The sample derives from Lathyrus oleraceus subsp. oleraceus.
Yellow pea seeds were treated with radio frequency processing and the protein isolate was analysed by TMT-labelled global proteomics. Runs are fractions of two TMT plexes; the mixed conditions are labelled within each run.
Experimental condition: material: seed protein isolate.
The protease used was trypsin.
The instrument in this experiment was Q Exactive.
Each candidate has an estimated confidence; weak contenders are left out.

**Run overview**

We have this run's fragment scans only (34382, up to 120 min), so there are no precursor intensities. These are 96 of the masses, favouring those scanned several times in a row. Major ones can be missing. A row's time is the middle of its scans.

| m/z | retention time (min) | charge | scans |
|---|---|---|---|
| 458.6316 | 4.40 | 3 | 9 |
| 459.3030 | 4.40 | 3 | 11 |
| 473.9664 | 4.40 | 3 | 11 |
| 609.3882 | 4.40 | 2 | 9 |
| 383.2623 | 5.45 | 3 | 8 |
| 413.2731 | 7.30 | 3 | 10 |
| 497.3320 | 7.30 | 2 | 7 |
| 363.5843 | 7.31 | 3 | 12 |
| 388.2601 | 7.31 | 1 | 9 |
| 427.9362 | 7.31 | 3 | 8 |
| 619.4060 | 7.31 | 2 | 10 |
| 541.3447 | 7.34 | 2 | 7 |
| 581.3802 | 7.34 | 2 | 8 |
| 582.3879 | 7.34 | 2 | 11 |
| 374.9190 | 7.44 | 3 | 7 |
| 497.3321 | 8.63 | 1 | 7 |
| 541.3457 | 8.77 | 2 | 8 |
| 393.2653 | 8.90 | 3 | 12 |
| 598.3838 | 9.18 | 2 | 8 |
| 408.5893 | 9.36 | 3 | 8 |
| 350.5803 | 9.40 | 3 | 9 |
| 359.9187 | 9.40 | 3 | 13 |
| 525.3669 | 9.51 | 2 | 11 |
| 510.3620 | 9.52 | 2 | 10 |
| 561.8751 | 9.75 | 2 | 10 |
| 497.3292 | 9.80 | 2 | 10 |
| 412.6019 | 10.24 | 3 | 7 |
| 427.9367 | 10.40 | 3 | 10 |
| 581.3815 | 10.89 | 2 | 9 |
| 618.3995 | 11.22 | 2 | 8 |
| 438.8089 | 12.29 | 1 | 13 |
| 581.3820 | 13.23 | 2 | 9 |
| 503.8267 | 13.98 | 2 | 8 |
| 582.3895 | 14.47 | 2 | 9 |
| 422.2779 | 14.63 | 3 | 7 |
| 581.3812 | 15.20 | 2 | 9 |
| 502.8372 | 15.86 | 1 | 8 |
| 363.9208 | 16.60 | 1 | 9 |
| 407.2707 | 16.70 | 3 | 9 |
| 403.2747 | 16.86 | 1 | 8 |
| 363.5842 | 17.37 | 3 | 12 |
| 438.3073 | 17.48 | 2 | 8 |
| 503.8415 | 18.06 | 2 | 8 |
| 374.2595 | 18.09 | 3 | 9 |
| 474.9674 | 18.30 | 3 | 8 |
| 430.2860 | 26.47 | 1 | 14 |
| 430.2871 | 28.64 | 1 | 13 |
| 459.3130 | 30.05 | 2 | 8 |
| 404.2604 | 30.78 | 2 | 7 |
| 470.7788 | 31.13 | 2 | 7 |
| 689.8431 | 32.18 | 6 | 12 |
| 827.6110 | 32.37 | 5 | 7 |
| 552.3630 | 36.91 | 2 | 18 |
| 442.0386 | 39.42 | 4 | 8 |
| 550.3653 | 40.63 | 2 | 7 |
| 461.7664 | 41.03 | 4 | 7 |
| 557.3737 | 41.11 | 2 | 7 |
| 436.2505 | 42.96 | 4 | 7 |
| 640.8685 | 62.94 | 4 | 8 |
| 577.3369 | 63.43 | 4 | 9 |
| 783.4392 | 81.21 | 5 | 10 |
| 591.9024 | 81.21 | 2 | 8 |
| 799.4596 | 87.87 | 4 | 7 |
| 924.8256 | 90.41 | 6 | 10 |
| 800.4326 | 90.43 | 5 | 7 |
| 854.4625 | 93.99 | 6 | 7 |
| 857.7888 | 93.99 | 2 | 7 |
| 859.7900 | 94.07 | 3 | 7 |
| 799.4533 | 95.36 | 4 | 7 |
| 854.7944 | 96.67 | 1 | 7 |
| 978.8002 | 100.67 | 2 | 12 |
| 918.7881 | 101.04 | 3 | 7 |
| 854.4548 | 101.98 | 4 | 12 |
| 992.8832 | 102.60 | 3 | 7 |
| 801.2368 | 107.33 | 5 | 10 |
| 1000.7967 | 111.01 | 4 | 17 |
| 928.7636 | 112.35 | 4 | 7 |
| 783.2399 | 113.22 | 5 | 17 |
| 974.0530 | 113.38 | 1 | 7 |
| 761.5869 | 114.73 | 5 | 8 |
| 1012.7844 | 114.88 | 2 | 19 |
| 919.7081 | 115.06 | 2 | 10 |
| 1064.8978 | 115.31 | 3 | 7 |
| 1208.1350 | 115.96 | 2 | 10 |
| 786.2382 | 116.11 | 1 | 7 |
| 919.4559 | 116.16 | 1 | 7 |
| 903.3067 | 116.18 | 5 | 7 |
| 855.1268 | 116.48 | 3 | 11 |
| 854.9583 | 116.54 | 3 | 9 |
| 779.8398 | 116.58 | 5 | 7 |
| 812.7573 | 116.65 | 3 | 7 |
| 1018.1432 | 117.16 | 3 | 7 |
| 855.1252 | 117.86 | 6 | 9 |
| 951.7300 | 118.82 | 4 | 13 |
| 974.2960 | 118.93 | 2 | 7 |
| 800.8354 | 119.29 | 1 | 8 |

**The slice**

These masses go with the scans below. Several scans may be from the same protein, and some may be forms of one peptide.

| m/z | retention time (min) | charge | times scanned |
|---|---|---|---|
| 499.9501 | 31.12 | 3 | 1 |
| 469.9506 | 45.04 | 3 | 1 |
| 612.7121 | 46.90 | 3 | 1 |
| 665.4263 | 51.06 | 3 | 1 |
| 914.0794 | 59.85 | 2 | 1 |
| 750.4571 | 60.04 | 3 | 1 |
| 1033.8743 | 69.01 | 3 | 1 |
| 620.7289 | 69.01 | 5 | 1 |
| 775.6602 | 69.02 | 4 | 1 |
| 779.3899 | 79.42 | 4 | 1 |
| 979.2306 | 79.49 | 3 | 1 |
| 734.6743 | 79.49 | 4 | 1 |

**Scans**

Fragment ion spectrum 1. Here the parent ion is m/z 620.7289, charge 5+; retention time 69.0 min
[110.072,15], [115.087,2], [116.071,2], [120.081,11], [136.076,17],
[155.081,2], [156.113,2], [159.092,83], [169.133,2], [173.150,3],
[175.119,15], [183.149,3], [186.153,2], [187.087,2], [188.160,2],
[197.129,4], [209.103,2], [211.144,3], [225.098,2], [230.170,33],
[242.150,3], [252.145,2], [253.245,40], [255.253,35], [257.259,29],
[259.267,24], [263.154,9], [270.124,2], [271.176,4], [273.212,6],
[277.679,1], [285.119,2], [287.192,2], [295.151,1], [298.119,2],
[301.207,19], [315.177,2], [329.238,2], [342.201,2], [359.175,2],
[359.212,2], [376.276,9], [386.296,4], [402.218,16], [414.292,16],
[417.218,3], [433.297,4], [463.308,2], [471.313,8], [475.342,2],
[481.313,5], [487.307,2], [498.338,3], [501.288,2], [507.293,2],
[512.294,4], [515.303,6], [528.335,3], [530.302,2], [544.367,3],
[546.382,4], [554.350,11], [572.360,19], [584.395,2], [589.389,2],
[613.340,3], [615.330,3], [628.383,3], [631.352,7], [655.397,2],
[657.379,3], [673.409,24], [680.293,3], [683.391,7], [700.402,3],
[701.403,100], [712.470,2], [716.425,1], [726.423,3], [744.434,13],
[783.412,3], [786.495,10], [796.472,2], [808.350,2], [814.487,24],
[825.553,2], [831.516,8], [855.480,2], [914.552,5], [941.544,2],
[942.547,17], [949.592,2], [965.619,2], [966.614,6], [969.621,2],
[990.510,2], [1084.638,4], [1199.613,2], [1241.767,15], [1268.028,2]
Putative IDs:
1) [+229.1629]-GDLLSASYYHAINPLSNTAVGVDISHR (90%)
Source protein: Outer plastidial membrane protein porin (POR1, P42054)
Fragment ions: {"y1": 175.12, "y4": 512.29, "y7": 783.41, "b1": 287.19, "b2": 402.22, "b3": 515.30, "b4": 628.38, "b9": 1199.61, "y2-NH3": 295.15, "b7-H2O": 855.48, "a3": 487.31, "immonium H": 110.07, "immonium Y": 136.08, "tag ion": 230.17}

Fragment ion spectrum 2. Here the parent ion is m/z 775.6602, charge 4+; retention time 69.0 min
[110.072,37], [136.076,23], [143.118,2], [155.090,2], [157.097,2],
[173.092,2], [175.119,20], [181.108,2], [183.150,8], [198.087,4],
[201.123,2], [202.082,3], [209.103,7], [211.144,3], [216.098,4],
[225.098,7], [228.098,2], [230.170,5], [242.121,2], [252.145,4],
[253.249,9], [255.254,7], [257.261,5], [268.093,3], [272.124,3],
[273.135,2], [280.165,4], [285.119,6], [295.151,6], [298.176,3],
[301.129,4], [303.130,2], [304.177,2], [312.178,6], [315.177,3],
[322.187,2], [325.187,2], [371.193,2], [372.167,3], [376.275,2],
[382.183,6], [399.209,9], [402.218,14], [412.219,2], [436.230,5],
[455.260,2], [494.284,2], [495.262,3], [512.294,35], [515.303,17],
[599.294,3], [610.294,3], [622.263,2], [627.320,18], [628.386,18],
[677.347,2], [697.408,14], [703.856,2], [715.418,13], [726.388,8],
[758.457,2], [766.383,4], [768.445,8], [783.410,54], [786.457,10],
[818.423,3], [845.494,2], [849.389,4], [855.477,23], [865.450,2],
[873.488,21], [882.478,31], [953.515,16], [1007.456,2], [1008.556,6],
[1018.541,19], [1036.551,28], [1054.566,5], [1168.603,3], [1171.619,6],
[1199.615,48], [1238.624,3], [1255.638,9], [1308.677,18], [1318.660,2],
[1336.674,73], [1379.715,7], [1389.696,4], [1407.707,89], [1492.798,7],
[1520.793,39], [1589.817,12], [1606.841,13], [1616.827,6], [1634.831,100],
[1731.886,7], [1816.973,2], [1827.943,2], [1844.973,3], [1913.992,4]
The same neutral mass as scan 1, in a different charge state and at about the same time. Recurring here: scan 1's b2, b3, b4, b9, y1, y4 and y7.
Putative IDs:
1) [+229.1629]-GDLLSASYYHAINPLSNTAVGVDISHR (99%)
Source protein: Outer plastidial membrane protein porin (POR1, P42054)
Fragment ions: {"y1": 175.12, "y2": 312.18, "y3": 399.21, "y4": 512.29, "y5": 627.32, "y6": 726.39, "y7": 783.41, "y8": 882.48, "y9": 953.52, "y10": 1054.57, "y11": 1168.60, "y12": 1255.64, "b2": 402.22, "b3": 515.30, "b4": 628.39, "b5": 715.42, "b6": 786.46, "b7": 873.49, "b8": 1036.55, "b9": 1199.62, "b10": 1336.67, "b11": 1407.71, "b12": 1520.79, "b13": 1634.83, "b14": 1731.89, "b15": 1844.97, "y2-NH3": 295.15, "y3-NH3": 382.18, "y4-H2O": 494.28, "y4-NH3": 495.26, "y5-NH3": 610.29, "y7-NH3": 766.38, "y8-NH3": 865.45, "b5-H2O": 697.41, "b6-H2O": 768.45, "b7-H2O": 855.48, "b8-H2O": 1018.54, "b10-H2O": 1318.66, "b11-H2O": 1389.70, "b13-H2O": 1616.83, "b15-NH3": 1827.94, "b16-H2O": 1913.99, "a6": 758.46, "a7": 845.49, "a8": 1008.56, "a9": 1171.62, "a10": 1308.68, "a11": 1379.72, "a12": 1492.80, "a13": 1606.84, "a15": 1816.97, "internal-VG": 157.10, "internal-TA": 173.09, "internal-HA-CO": 181.11, "internal-PL-CO": 183.15, "internal-NT-H2O": 198.09, "internal-LS": 201.12, "internal-SN": 202.08, "internal-HA": 209.10, "internal-PL": 211.14, "internal-NT": 216.10, "internal-SH": 225.10, "internal-GVD": 272.12, "internal-YH-CO": 273.14, "internal-PLS-H2O": 280.17, "internal-SNT-H2O": 285.12, "internal-PLS": 298.18, "internal-YH": 301.13, "internal-SNT": 303.13, "internal-HAI": 322.19, "internal-INP": 325.19, "internal-VGVD": 371.19, "internal-YHA": 372.17, "internal-NPLS": 412.22, "internal-HAIN": 436.23, "immonium H": 110.07, "immonium Y": 136.08, "tag ion": 230.17}

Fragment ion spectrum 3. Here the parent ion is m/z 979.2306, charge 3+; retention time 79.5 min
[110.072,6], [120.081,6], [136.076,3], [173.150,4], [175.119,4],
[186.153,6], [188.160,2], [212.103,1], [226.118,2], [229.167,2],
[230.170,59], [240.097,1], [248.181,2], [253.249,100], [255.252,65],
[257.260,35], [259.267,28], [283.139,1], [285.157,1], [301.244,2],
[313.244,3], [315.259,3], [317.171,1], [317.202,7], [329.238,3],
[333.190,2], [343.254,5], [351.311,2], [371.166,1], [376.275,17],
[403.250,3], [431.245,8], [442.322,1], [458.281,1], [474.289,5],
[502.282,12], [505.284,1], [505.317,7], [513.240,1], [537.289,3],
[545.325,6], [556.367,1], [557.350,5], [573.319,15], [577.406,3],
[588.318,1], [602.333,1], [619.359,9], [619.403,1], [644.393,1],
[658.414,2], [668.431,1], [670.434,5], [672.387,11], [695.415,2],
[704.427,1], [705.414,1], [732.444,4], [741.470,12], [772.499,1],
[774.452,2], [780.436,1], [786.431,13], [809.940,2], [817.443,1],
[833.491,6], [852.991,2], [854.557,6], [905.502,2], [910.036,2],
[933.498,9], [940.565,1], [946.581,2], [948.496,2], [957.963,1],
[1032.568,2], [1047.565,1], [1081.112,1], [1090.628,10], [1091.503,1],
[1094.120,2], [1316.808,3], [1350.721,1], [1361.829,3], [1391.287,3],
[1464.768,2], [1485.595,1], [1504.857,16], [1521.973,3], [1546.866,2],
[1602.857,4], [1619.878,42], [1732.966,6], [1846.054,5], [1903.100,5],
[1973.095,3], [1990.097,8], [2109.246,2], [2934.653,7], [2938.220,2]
Putative IDs:
1) [+229.1629]-SNAAVNFVK[+229.1629]DDLIGSLTLNEK[+229.1629] (99%)
Source protein: Outer plastidial membrane protein porin (POR1, P42054)
Fragment ions: {"y1": 376.28, "y2": 505.32, "y3": 619.36, "y4": 732.44, "y5": 833.49, "y6": 946.58, "y8": 1090.63, "y10": 1316.81, "b1": 317.20, "b2": 431.25, "b3": 502.28, "b4": 573.32, "b5": 672.39, "b6": 786.43, "b7": 933.50, "b8": 1032.57, "b9 2+": 695.42, "b10": 1504.86, "b11": 1619.88, "b12": 1732.97, "b13": 1846.05, "b15": 1990.10, "y3-NH3": 602.33, "b11-NH3": 1602.86, "a2": 403.25, "a3": 474.29, "a4": 545.33, "a5": 644.39, "a7": 905.50, "internal-AVN": 285.16, "internal-K[+229.1629]DD": 588.32, "immonium F": 120.08, "tag ion": 230.17}

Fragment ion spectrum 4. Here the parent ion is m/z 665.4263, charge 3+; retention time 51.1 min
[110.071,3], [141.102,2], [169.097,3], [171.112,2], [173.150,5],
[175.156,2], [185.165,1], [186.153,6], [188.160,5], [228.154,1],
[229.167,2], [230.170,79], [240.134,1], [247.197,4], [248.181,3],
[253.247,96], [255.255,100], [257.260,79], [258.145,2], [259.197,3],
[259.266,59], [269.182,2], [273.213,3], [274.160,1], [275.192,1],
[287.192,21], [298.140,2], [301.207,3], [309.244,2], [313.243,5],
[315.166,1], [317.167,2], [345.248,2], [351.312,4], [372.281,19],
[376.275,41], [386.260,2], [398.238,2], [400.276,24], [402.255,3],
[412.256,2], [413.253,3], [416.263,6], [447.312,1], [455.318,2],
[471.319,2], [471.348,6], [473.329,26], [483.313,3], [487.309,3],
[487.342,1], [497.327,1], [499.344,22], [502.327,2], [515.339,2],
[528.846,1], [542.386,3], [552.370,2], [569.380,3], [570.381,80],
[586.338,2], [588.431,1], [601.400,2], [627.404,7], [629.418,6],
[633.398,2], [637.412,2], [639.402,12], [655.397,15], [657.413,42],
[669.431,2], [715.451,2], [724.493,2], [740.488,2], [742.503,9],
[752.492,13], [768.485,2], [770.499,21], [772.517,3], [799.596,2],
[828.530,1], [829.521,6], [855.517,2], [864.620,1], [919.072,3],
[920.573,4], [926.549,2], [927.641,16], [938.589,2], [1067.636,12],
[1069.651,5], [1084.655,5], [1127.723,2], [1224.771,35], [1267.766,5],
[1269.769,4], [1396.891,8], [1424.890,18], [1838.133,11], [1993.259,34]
Putative IDs:
1) [+229.1629]-GIVASLPAEK[+229.1629]PPK[+229.1629] (99%)
Source protein: adenylate kinase (KIW84_042018, A0A9D5AS10)
Fragment ions: {"y1": 376.28, "y2": 473.33, "y4": 927.64, "y5 2+": 528.85, "y6": 1127.72, "y7": 1224.77, "y8 2+": 669.43, "b1": 287.19, "b2": 400.28, "b3": 499.34, "b4": 570.38, "b5": 657.41, "b6": 770.50, "b8": 938.59, "b9": 1067.64, "b10": 1424.89, "y2-H2O": 455.32, "b4-H2O": 552.37, "b5-H2O": 639.40, "b6-H2O": 752.49, "b8-H2O": 920.57, "a1": 259.20, "a2": 372.28, "a3": 471.35, "a4": 542.39, "a5": 629.42, "a6": 742.50, "a10": 1396.89, "internal-VAS-H2O": 240.13, "internal-VAS": 258.15, "internal-PAE": 298.14, "internal-PAEK[+229.1629]": 655.40, "tag ion": 230.17}

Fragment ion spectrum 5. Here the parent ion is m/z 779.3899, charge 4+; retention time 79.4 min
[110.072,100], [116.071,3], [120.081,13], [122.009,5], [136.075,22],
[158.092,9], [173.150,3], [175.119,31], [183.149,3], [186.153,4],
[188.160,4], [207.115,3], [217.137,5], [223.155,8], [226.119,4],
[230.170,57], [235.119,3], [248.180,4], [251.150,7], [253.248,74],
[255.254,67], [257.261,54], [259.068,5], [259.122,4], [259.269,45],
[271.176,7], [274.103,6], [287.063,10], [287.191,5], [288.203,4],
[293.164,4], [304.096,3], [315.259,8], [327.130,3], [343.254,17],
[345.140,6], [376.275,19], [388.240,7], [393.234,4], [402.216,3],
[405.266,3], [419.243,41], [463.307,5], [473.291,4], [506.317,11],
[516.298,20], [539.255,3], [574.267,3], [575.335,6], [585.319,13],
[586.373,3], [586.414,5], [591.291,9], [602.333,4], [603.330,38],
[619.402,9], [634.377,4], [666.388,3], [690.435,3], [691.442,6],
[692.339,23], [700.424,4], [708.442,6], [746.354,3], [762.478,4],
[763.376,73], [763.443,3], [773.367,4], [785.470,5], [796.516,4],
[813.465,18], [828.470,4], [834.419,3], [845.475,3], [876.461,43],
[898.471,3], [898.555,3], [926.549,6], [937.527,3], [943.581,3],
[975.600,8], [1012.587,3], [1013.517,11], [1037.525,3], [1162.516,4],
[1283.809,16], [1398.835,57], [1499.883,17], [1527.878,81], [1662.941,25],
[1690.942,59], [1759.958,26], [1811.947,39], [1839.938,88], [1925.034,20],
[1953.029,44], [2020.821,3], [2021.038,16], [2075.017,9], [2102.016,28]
Putative IDs:
1) [+229.1629]-GTQSPIIK[+229.1629]DEYC[+45.9877]LC[+45.9877]HLATGDMLR (90%)
Source protein: adenylate kinase (KIW84_042018, A0A9D5AS10)
Fragment ions: {"y1": 175.12, "y2": 288.20, "y3": 419.24, "y5": 591.29, "y6": 692.34, "y7": 763.38, "y8": 876.46, "y9": 1013.52, "y10": 1162.52, "b1": 287.19, "b2": 388.24, "b3": 516.30, "b4": 603.33, "b6": 813.47, "b7": 926.55, "b8": 1283.81, "b9": 1398.84, "b10": 1527.88, "b11": 1690.94, "b12": 1839.94, "b13": 1953.03, "b14": 2102.02, "y1-NH3": 158.09, "y2-NH3": 271.18, "y3-NH3": 402.22, "y4-NH3 2+": 259.12, "y5-NH3": 574.27, "y7-NH3": 746.35, "b4-H2O": 585.32, "a4": 575.34, "a6": 785.47, "a7": 898.56, "a10": 1499.88, "a11": 1662.94, "a12": 1811.95, "a13": 1925.03, "internal-HL-CO": 223.16, "internal-HL": 251.15, "internal-C[+45.9877]H-CO": 259.07, "internal-TGD": 274.10, "internal-C[+45.9877]H": 287.06, "internal-GDM": 304.10, "internal-ATGD": 345.14, "internal-K[+229.1629]D": 473.29, "internal-IK[+229.1629]D": 586.37, "internal-K[+229.1629]DE": 602.33, "internal-PIIK[+229.1629]D": 796.52, "immonium H": 110.07, "immonium Y": 136.08, "tag ion": 230.17}

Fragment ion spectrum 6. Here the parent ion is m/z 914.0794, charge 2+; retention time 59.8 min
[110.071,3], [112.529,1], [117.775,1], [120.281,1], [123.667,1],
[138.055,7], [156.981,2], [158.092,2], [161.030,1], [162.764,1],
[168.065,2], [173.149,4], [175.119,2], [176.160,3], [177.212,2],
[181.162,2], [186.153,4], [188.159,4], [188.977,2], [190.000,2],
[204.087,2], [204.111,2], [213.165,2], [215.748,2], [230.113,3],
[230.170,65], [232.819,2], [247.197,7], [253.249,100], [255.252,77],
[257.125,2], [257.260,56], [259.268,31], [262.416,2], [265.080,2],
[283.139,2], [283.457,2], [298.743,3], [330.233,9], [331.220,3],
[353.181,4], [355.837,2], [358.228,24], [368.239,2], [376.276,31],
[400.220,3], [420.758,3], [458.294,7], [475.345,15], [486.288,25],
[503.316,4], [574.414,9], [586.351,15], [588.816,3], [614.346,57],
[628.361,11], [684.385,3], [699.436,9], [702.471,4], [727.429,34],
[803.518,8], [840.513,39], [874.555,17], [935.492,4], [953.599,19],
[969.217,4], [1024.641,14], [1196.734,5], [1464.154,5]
Putative IDs:
1) [+229.1629]-QQQILLATQVVK[+229.1629] (99%)
Source protein: T-complex protein 1 subunit epsilon (KIW84_052782, A0A9D4WQZ2)
Fragment ions: {"y1": 376.28, "y2": 475.35, "y3": 574.41, "y4": 702.47, "y5": 803.52, "y6": 874.56, "b1": 358.23, "b2": 486.29, "b3": 614.35, "b4": 727.43, "b5": 840.51, "b6": 953.60, "b7": 1024.64, "a1": 330.23, "a2": 458.29, "a3": 586.35, "a4": 699.44, "internal-TQ": 230.11, "internal-QQ": 257.13, "internal-ATQV": 400.22, "tag ion": 230.17}

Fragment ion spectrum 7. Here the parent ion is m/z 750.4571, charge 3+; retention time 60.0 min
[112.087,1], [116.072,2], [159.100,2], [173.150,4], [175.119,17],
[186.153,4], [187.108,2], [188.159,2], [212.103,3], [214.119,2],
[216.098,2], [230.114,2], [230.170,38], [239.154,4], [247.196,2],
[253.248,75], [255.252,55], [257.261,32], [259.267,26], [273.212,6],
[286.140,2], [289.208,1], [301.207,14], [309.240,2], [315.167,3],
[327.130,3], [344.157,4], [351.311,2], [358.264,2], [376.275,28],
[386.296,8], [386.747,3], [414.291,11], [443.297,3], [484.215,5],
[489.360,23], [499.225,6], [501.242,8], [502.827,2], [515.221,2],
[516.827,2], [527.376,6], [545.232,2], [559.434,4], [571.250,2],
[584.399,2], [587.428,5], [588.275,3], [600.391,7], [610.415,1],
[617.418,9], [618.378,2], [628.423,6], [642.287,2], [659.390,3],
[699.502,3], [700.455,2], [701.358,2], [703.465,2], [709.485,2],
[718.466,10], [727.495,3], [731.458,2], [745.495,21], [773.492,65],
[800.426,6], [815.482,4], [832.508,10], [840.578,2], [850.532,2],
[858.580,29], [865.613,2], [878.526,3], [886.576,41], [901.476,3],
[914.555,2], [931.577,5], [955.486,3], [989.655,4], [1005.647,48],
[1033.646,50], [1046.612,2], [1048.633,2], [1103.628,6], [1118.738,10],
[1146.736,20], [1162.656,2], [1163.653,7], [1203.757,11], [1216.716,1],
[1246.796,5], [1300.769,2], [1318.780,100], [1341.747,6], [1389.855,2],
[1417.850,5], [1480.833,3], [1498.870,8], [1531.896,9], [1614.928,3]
Putative IDs:
1) [+229.1629]-K[+229.1629]GELFLGDVNTQLK[+229.1629] (99%)
Source protein: Outer plastidial membrane protein porin (POR1, P42054)
Fragment ions: {"y1": 376.28, "y2": 489.36, "y3": 617.42, "y4": 718.47, "y5": 832.51, "y6": 931.58, "y7": 1046.61, "y8": 1103.63, "y9": 1216.72, "b1": 587.43, "b3": 773.49, "b4": 886.58, "b5": 1033.65, "b6": 1146.74, "b7": 1203.76, "b8": 1318.78, "b9": 1417.85, "b10": 1531.90, "y1-H2O": 358.26, "y3-NH3": 600.39, "y4-H2O": 700.46, "y5-NH3": 815.48, "y6-NH3": 914.56, "b8-H2O": 1300.77, "b11-H2O": 1614.93, "a1": 559.43, "a3": 745.50, "a4": 858.58, "a5": 1005.65, "a6": 1118.74, "a9": 1389.86, "internal-TQ-H2O": 212.10, "internal-VN": 214.12, "internal-NT": 216.10, "internal-TQ": 230.11, "internal-LGD": 286.14, "internal-VNT": 315.17, "internal-NTQ": 344.16, "tag ion": 230.17}

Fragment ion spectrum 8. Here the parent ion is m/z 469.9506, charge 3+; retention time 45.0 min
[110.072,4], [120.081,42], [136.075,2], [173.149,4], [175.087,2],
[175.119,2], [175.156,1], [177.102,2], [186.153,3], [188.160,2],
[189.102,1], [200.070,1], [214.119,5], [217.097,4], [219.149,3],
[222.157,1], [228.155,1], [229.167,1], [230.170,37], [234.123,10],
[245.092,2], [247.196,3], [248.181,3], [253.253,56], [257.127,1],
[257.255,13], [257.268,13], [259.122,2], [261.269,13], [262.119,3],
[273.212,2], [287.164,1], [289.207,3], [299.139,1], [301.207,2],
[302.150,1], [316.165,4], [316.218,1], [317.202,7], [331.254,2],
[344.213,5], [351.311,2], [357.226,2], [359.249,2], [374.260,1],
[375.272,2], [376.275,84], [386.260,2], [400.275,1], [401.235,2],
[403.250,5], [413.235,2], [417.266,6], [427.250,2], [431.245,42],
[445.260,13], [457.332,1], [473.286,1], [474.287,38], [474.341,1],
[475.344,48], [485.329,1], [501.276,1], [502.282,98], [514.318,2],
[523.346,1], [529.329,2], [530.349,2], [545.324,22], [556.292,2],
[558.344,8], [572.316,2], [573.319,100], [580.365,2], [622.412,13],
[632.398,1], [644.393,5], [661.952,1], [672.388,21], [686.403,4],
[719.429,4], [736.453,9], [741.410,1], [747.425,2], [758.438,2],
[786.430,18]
Compared with scan 3, the neutral mass is about 1527.84 Da lighter. Recurring here: scan 3's b1, b2, b3, b4, b5, b6 and y1.
Putative IDs:
1) [+229.1629]-SNAAVNFVK[+229.1629] (99%)
Source protein: Outer plastidial membrane protein porin (POR1, P42054)
Fragment ions: {"y1": 376.28, "y2": 475.34, "y3": 622.41, "y4": 736.45, "b1": 317.20, "b2": 431.25, "b3": 502.28, "b4": 573.32, "b5": 672.39, "b6": 786.43, "y1-NH3": 359.25, "y2-H2O": 457.33, "y4-NH3": 719.43, "b2-H2O": 413.24, "b4-NH3": 556.29, "a1": 289.21, "a2": 403.25, "a3": 474.29, "a4": 545.32, "a5": 644.39, "a6": 758.44, "internal-VN": 214.12, "internal-NF-CO": 234.12, "internal-NF": 262.12, "immonium F": 120.08, "tag ion": 230.17}

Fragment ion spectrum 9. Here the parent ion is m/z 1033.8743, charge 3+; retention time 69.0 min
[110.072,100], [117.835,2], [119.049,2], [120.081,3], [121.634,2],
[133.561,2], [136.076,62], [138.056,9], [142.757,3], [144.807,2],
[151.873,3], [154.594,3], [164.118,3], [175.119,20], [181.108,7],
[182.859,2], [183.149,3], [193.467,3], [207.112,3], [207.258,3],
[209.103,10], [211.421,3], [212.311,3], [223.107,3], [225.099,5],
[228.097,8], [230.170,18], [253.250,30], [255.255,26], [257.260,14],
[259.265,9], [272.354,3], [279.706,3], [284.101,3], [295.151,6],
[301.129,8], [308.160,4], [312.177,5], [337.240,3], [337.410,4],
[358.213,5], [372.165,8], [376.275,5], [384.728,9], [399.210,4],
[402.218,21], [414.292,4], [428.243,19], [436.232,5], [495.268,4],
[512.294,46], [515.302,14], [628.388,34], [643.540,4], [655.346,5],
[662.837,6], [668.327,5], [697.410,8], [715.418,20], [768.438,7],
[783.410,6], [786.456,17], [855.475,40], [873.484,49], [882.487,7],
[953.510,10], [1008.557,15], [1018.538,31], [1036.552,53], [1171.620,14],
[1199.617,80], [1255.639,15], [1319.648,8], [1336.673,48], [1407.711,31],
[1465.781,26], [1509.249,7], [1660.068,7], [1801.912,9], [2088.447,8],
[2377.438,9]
Same neutral mass as scan 1, at another charge and at about the same time. Recurring here: scan 1's b2, b3, b4, b9, y1, y4 and y7.
Putative IDs:
1) [+229.1629]-GDLLSASYYHAINPLSNTAVGVDISHR (99%)
Source protein: Outer plastidial membrane protein porin (POR1, P42054)
Fragment ions: {"y1": 175.12, "y2": 312.18, "y3": 399.21, "y4": 512.29, "y7": 783.41, "y8": 882.49, "y9": 953.51, "y12": 1255.64, "y14": 1465.78, "b2": 402.22, "b3": 515.30, "b4": 628.39, "b5": 715.42, "b6": 786.46, "b7": 873.48, "b8": 1036.55, "b9": 1199.62, "b10": 1336.67, "b11": 1407.71, "y2-NH3": 295.15, "y4-NH3": 495.27, "b5-H2O": 697.41, "b6-H2O": 768.44, "b7-H2O": 855.48, "b8-H2O": 1018.54, "a8": 1008.56, "a9": 1171.62, "internal-HA-CO": 181.11, "internal-HA": 209.10, "internal-SH": 225.10, "internal-YH": 301.13, "internal-YHA": 372.17, "internal-HAIN": 436.23, "immonium H": 110.07, "immonium Y": 136.08, "tag ion": 230.17}

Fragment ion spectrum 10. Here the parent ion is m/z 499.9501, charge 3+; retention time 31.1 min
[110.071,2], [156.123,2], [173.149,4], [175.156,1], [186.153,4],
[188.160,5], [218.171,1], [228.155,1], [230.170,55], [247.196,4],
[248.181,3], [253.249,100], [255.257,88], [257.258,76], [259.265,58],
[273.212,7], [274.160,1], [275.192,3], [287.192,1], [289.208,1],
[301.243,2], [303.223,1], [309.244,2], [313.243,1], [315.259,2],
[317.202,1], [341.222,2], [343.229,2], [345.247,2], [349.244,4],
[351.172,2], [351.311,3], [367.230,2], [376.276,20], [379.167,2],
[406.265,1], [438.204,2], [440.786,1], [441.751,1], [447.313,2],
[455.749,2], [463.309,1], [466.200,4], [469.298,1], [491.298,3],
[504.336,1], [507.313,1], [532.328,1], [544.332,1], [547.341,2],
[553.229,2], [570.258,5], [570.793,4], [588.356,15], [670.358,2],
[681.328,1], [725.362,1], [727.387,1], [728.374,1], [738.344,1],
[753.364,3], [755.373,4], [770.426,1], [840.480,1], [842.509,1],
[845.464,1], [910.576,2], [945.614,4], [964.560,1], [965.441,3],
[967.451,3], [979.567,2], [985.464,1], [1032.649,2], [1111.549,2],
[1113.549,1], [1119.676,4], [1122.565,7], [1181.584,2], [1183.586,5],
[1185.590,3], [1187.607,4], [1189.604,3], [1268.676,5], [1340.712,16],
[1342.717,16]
Putative IDs:
1) [+229.1629]-C[+45.9877]SSK[+229.1629]PDK[+229.1629] (90%)
Source protein: adenylate kinase (KIW84_042018, A0A9D5AS10)
Fragment ions: {"y1": 376.28, "y2": 491.30, "y3": 588.36, "y4": 945.61, "y5": 1032.65, "y6": 1119.68, "b1": 379.17, "b2": 466.20, "b3": 553.23, "b4 2+": 455.75, "b6": 1122.57, "a1": 351.17, "a2": 438.20, "tag ion": 230.17}

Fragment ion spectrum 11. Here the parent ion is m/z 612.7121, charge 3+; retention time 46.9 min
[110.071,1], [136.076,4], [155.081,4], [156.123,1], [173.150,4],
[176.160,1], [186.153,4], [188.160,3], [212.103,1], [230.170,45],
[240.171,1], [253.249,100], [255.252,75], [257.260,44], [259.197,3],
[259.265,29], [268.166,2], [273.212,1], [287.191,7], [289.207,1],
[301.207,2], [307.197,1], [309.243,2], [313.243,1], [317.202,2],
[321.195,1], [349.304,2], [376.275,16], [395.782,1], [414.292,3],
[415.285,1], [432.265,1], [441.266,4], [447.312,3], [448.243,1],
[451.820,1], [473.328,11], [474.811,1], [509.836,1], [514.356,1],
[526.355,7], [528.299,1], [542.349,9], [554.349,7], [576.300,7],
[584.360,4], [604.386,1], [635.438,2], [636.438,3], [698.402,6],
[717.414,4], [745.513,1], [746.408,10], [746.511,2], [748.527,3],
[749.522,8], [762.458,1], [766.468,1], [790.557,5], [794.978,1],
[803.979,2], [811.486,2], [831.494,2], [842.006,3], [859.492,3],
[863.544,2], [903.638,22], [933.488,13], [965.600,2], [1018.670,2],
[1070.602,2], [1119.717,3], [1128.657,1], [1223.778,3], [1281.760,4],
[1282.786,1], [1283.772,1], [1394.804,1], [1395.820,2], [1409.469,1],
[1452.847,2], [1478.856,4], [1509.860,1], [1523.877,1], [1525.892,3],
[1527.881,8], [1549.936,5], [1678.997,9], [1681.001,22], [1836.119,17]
Putative IDs:
1) [+229.1629]-GPGLYTDIGK[+229.1629]K[+229.1629] (99%)
Source protein: Outer plastidial membrane protein porin (POR1, P42054)
Fragment ions: {"y1": 376.28, "y3": 790.56, "y3 2+": 395.78, "y4": 903.64, "y5": 1018.67, "y5 2+": 509.84, "y6": 1119.72, "y7": 1282.79, "y10": 1549.94, "b1": 287.19, "b3": 441.27, "b4": 554.35, "b5": 717.41, "b7": 933.49, "y10-H2O 2+": 766.47, "a1": 259.20, "a4": 526.36, "p": 1836.12, "immonium Y": 136.08, "tag ion": 230.17}

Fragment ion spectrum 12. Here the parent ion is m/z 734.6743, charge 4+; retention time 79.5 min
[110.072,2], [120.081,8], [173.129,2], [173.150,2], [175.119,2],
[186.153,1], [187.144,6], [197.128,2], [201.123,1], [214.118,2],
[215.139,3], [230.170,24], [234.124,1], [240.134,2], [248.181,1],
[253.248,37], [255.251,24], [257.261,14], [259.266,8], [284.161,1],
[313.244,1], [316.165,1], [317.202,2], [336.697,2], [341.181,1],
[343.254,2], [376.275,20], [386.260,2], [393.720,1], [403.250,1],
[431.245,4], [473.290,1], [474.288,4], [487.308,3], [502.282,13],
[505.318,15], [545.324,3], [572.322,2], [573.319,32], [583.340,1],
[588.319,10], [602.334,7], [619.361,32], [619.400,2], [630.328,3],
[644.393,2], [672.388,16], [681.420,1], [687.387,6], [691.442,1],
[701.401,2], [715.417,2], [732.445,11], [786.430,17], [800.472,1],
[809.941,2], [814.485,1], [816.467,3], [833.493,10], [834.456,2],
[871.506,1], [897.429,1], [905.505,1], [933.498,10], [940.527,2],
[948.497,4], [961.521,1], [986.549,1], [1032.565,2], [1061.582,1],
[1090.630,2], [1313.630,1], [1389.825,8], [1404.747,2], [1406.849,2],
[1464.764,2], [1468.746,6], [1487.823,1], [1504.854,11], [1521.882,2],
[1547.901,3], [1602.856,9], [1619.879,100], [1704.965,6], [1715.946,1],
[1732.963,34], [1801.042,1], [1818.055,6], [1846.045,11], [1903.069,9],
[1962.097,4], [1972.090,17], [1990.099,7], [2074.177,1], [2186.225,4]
The same neutral mass as scan 3, at another charge and at about the same time. The peaks in common include that scan's b13, b15, y1, y2, y3, y4, y5 and y8.
Putative IDs:
1) [+229.1629]-SNAAVNFVK[+229.1629]DDLIGSLTLNEK[+229.1629] (99%)
Source protein: Outer plastidial membrane protein porin (POR1, P42054)
Fragment ions: {"y1": 376.28, "y2": 505.32, "y3": 619.36, "y4": 732.45, "y5": 833.49, "y8": 1090.63, "b1": 317.20, "b2": 431.25, "b3": 502.28, "b4": 573.32, "b5": 672.39, "b6": 786.43, "b7": 933.50, "b8": 1032.57, "b9": 1389.83, "b10": 1504.85, "b11": 1619.88, "b12": 1732.96, "b13": 1846.05, "b14": 1903.07, "b15": 1990.10, "y2-H2O": 487.31, "y3-NH3": 602.33, "y4-NH3": 715.42, "y5-NH3": 816.47, "b10-NH3": 1487.82, "b11-NH3": 1602.86, "b12-NH3": 1715.95, "b15-H2O": 1972.09, "b15-H2O 2+": 986.55, "b17-H2O": 2186.23, "a2": 403.25, "a3": 474.29, "a4": 545.32, "a5": 644.39, "a7": 905.51, "a12": 1704.97, "a13": 1818.06, "a15": 1962.10, "internal-SL-CO": 173.13, "internal-LT-CO": 187.14, "internal-LT-H2O": 197.13, "internal-SL": 201.12, "internal-VN": 214.12, "internal-LT": 215.14, "internal-K[+229.1629]D": 473.29, "internal-K[+229.1629]DD": 588.32, "internal-VK[+229.1629]DD": 687.39, "internal-K[+229.1629]DDL": 701.40, "immonium F": 120.08, "tag ion": 230.17}

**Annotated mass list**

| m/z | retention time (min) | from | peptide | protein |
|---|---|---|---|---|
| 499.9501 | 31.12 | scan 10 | [+229.1629]-C[+45.9877]SSK[+229.1629]PDK[+229.1629] | adenylate kinase (A0A9D5AS10) |
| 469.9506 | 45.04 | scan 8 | [+229.1629]-SNAAVNFVK[+229.1629] | POR1 |
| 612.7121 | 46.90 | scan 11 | [+229.1629]-GPGLYTDIGK[+229.1629]K[+229.1629] | POR1 |
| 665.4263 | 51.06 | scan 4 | [+229.1629]-GIVASLPAEK[+229.1629]PPK[+229.1629] | adenylate kinase (A0A9D5AS10) |
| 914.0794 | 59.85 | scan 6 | [+229.1629]-QQQILLATQVVK[+229.1629] | T-complex protein 1 subunit epsilon (A0A9D4WQZ2) |
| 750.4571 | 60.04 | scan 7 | [+229.1629]-K[+229.1629]GELFLGDVNTQLK[+229.1629] | POR1 |
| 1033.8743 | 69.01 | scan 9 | [+229.1629]-GDLLSASYYHAINPLSNTAVGVDISHR | POR1 |
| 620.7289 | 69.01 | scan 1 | [+229.1629]-GDLLSASYYHAINPLSNTAVGVDISHR | POR1 |
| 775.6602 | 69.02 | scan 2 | [+229.1629]-GDLLSASYYHAINPLSNTAVGVDISHR | POR1 |
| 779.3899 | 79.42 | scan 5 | [+229.1629]-GTQSPIIK[+229.1629]DEYC[+45.9877]LC[+45.9877]HLATGDMLR | adenylate kinase (A0A9D5AS10) |
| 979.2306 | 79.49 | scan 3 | [+229.1629]-SNAAVNFVK[+229.1629]DDLIGSLTLNEK[+229.1629] | POR1 |
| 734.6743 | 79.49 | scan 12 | [+229.1629]-SNAAVNFVK[+229.1629]DDLIGSLTLNEK[+229.1629] | POR1 |

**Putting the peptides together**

- Scans 1, 2, 3, 7, 8, 9, 11 and 12: 5 peptides of Outer plastidial membrane protein porin (POR1, P42054). These scans cover residues 4-14, 48-61 and 158-205 of its 276 residues.
- Scans 4, 5 and 10: 3 peptides of adenylate kinase (KIW84_042018, A0A9D5AS10). These scans cover residues 24-30, 43-65 and 219-231 of its 243 residues.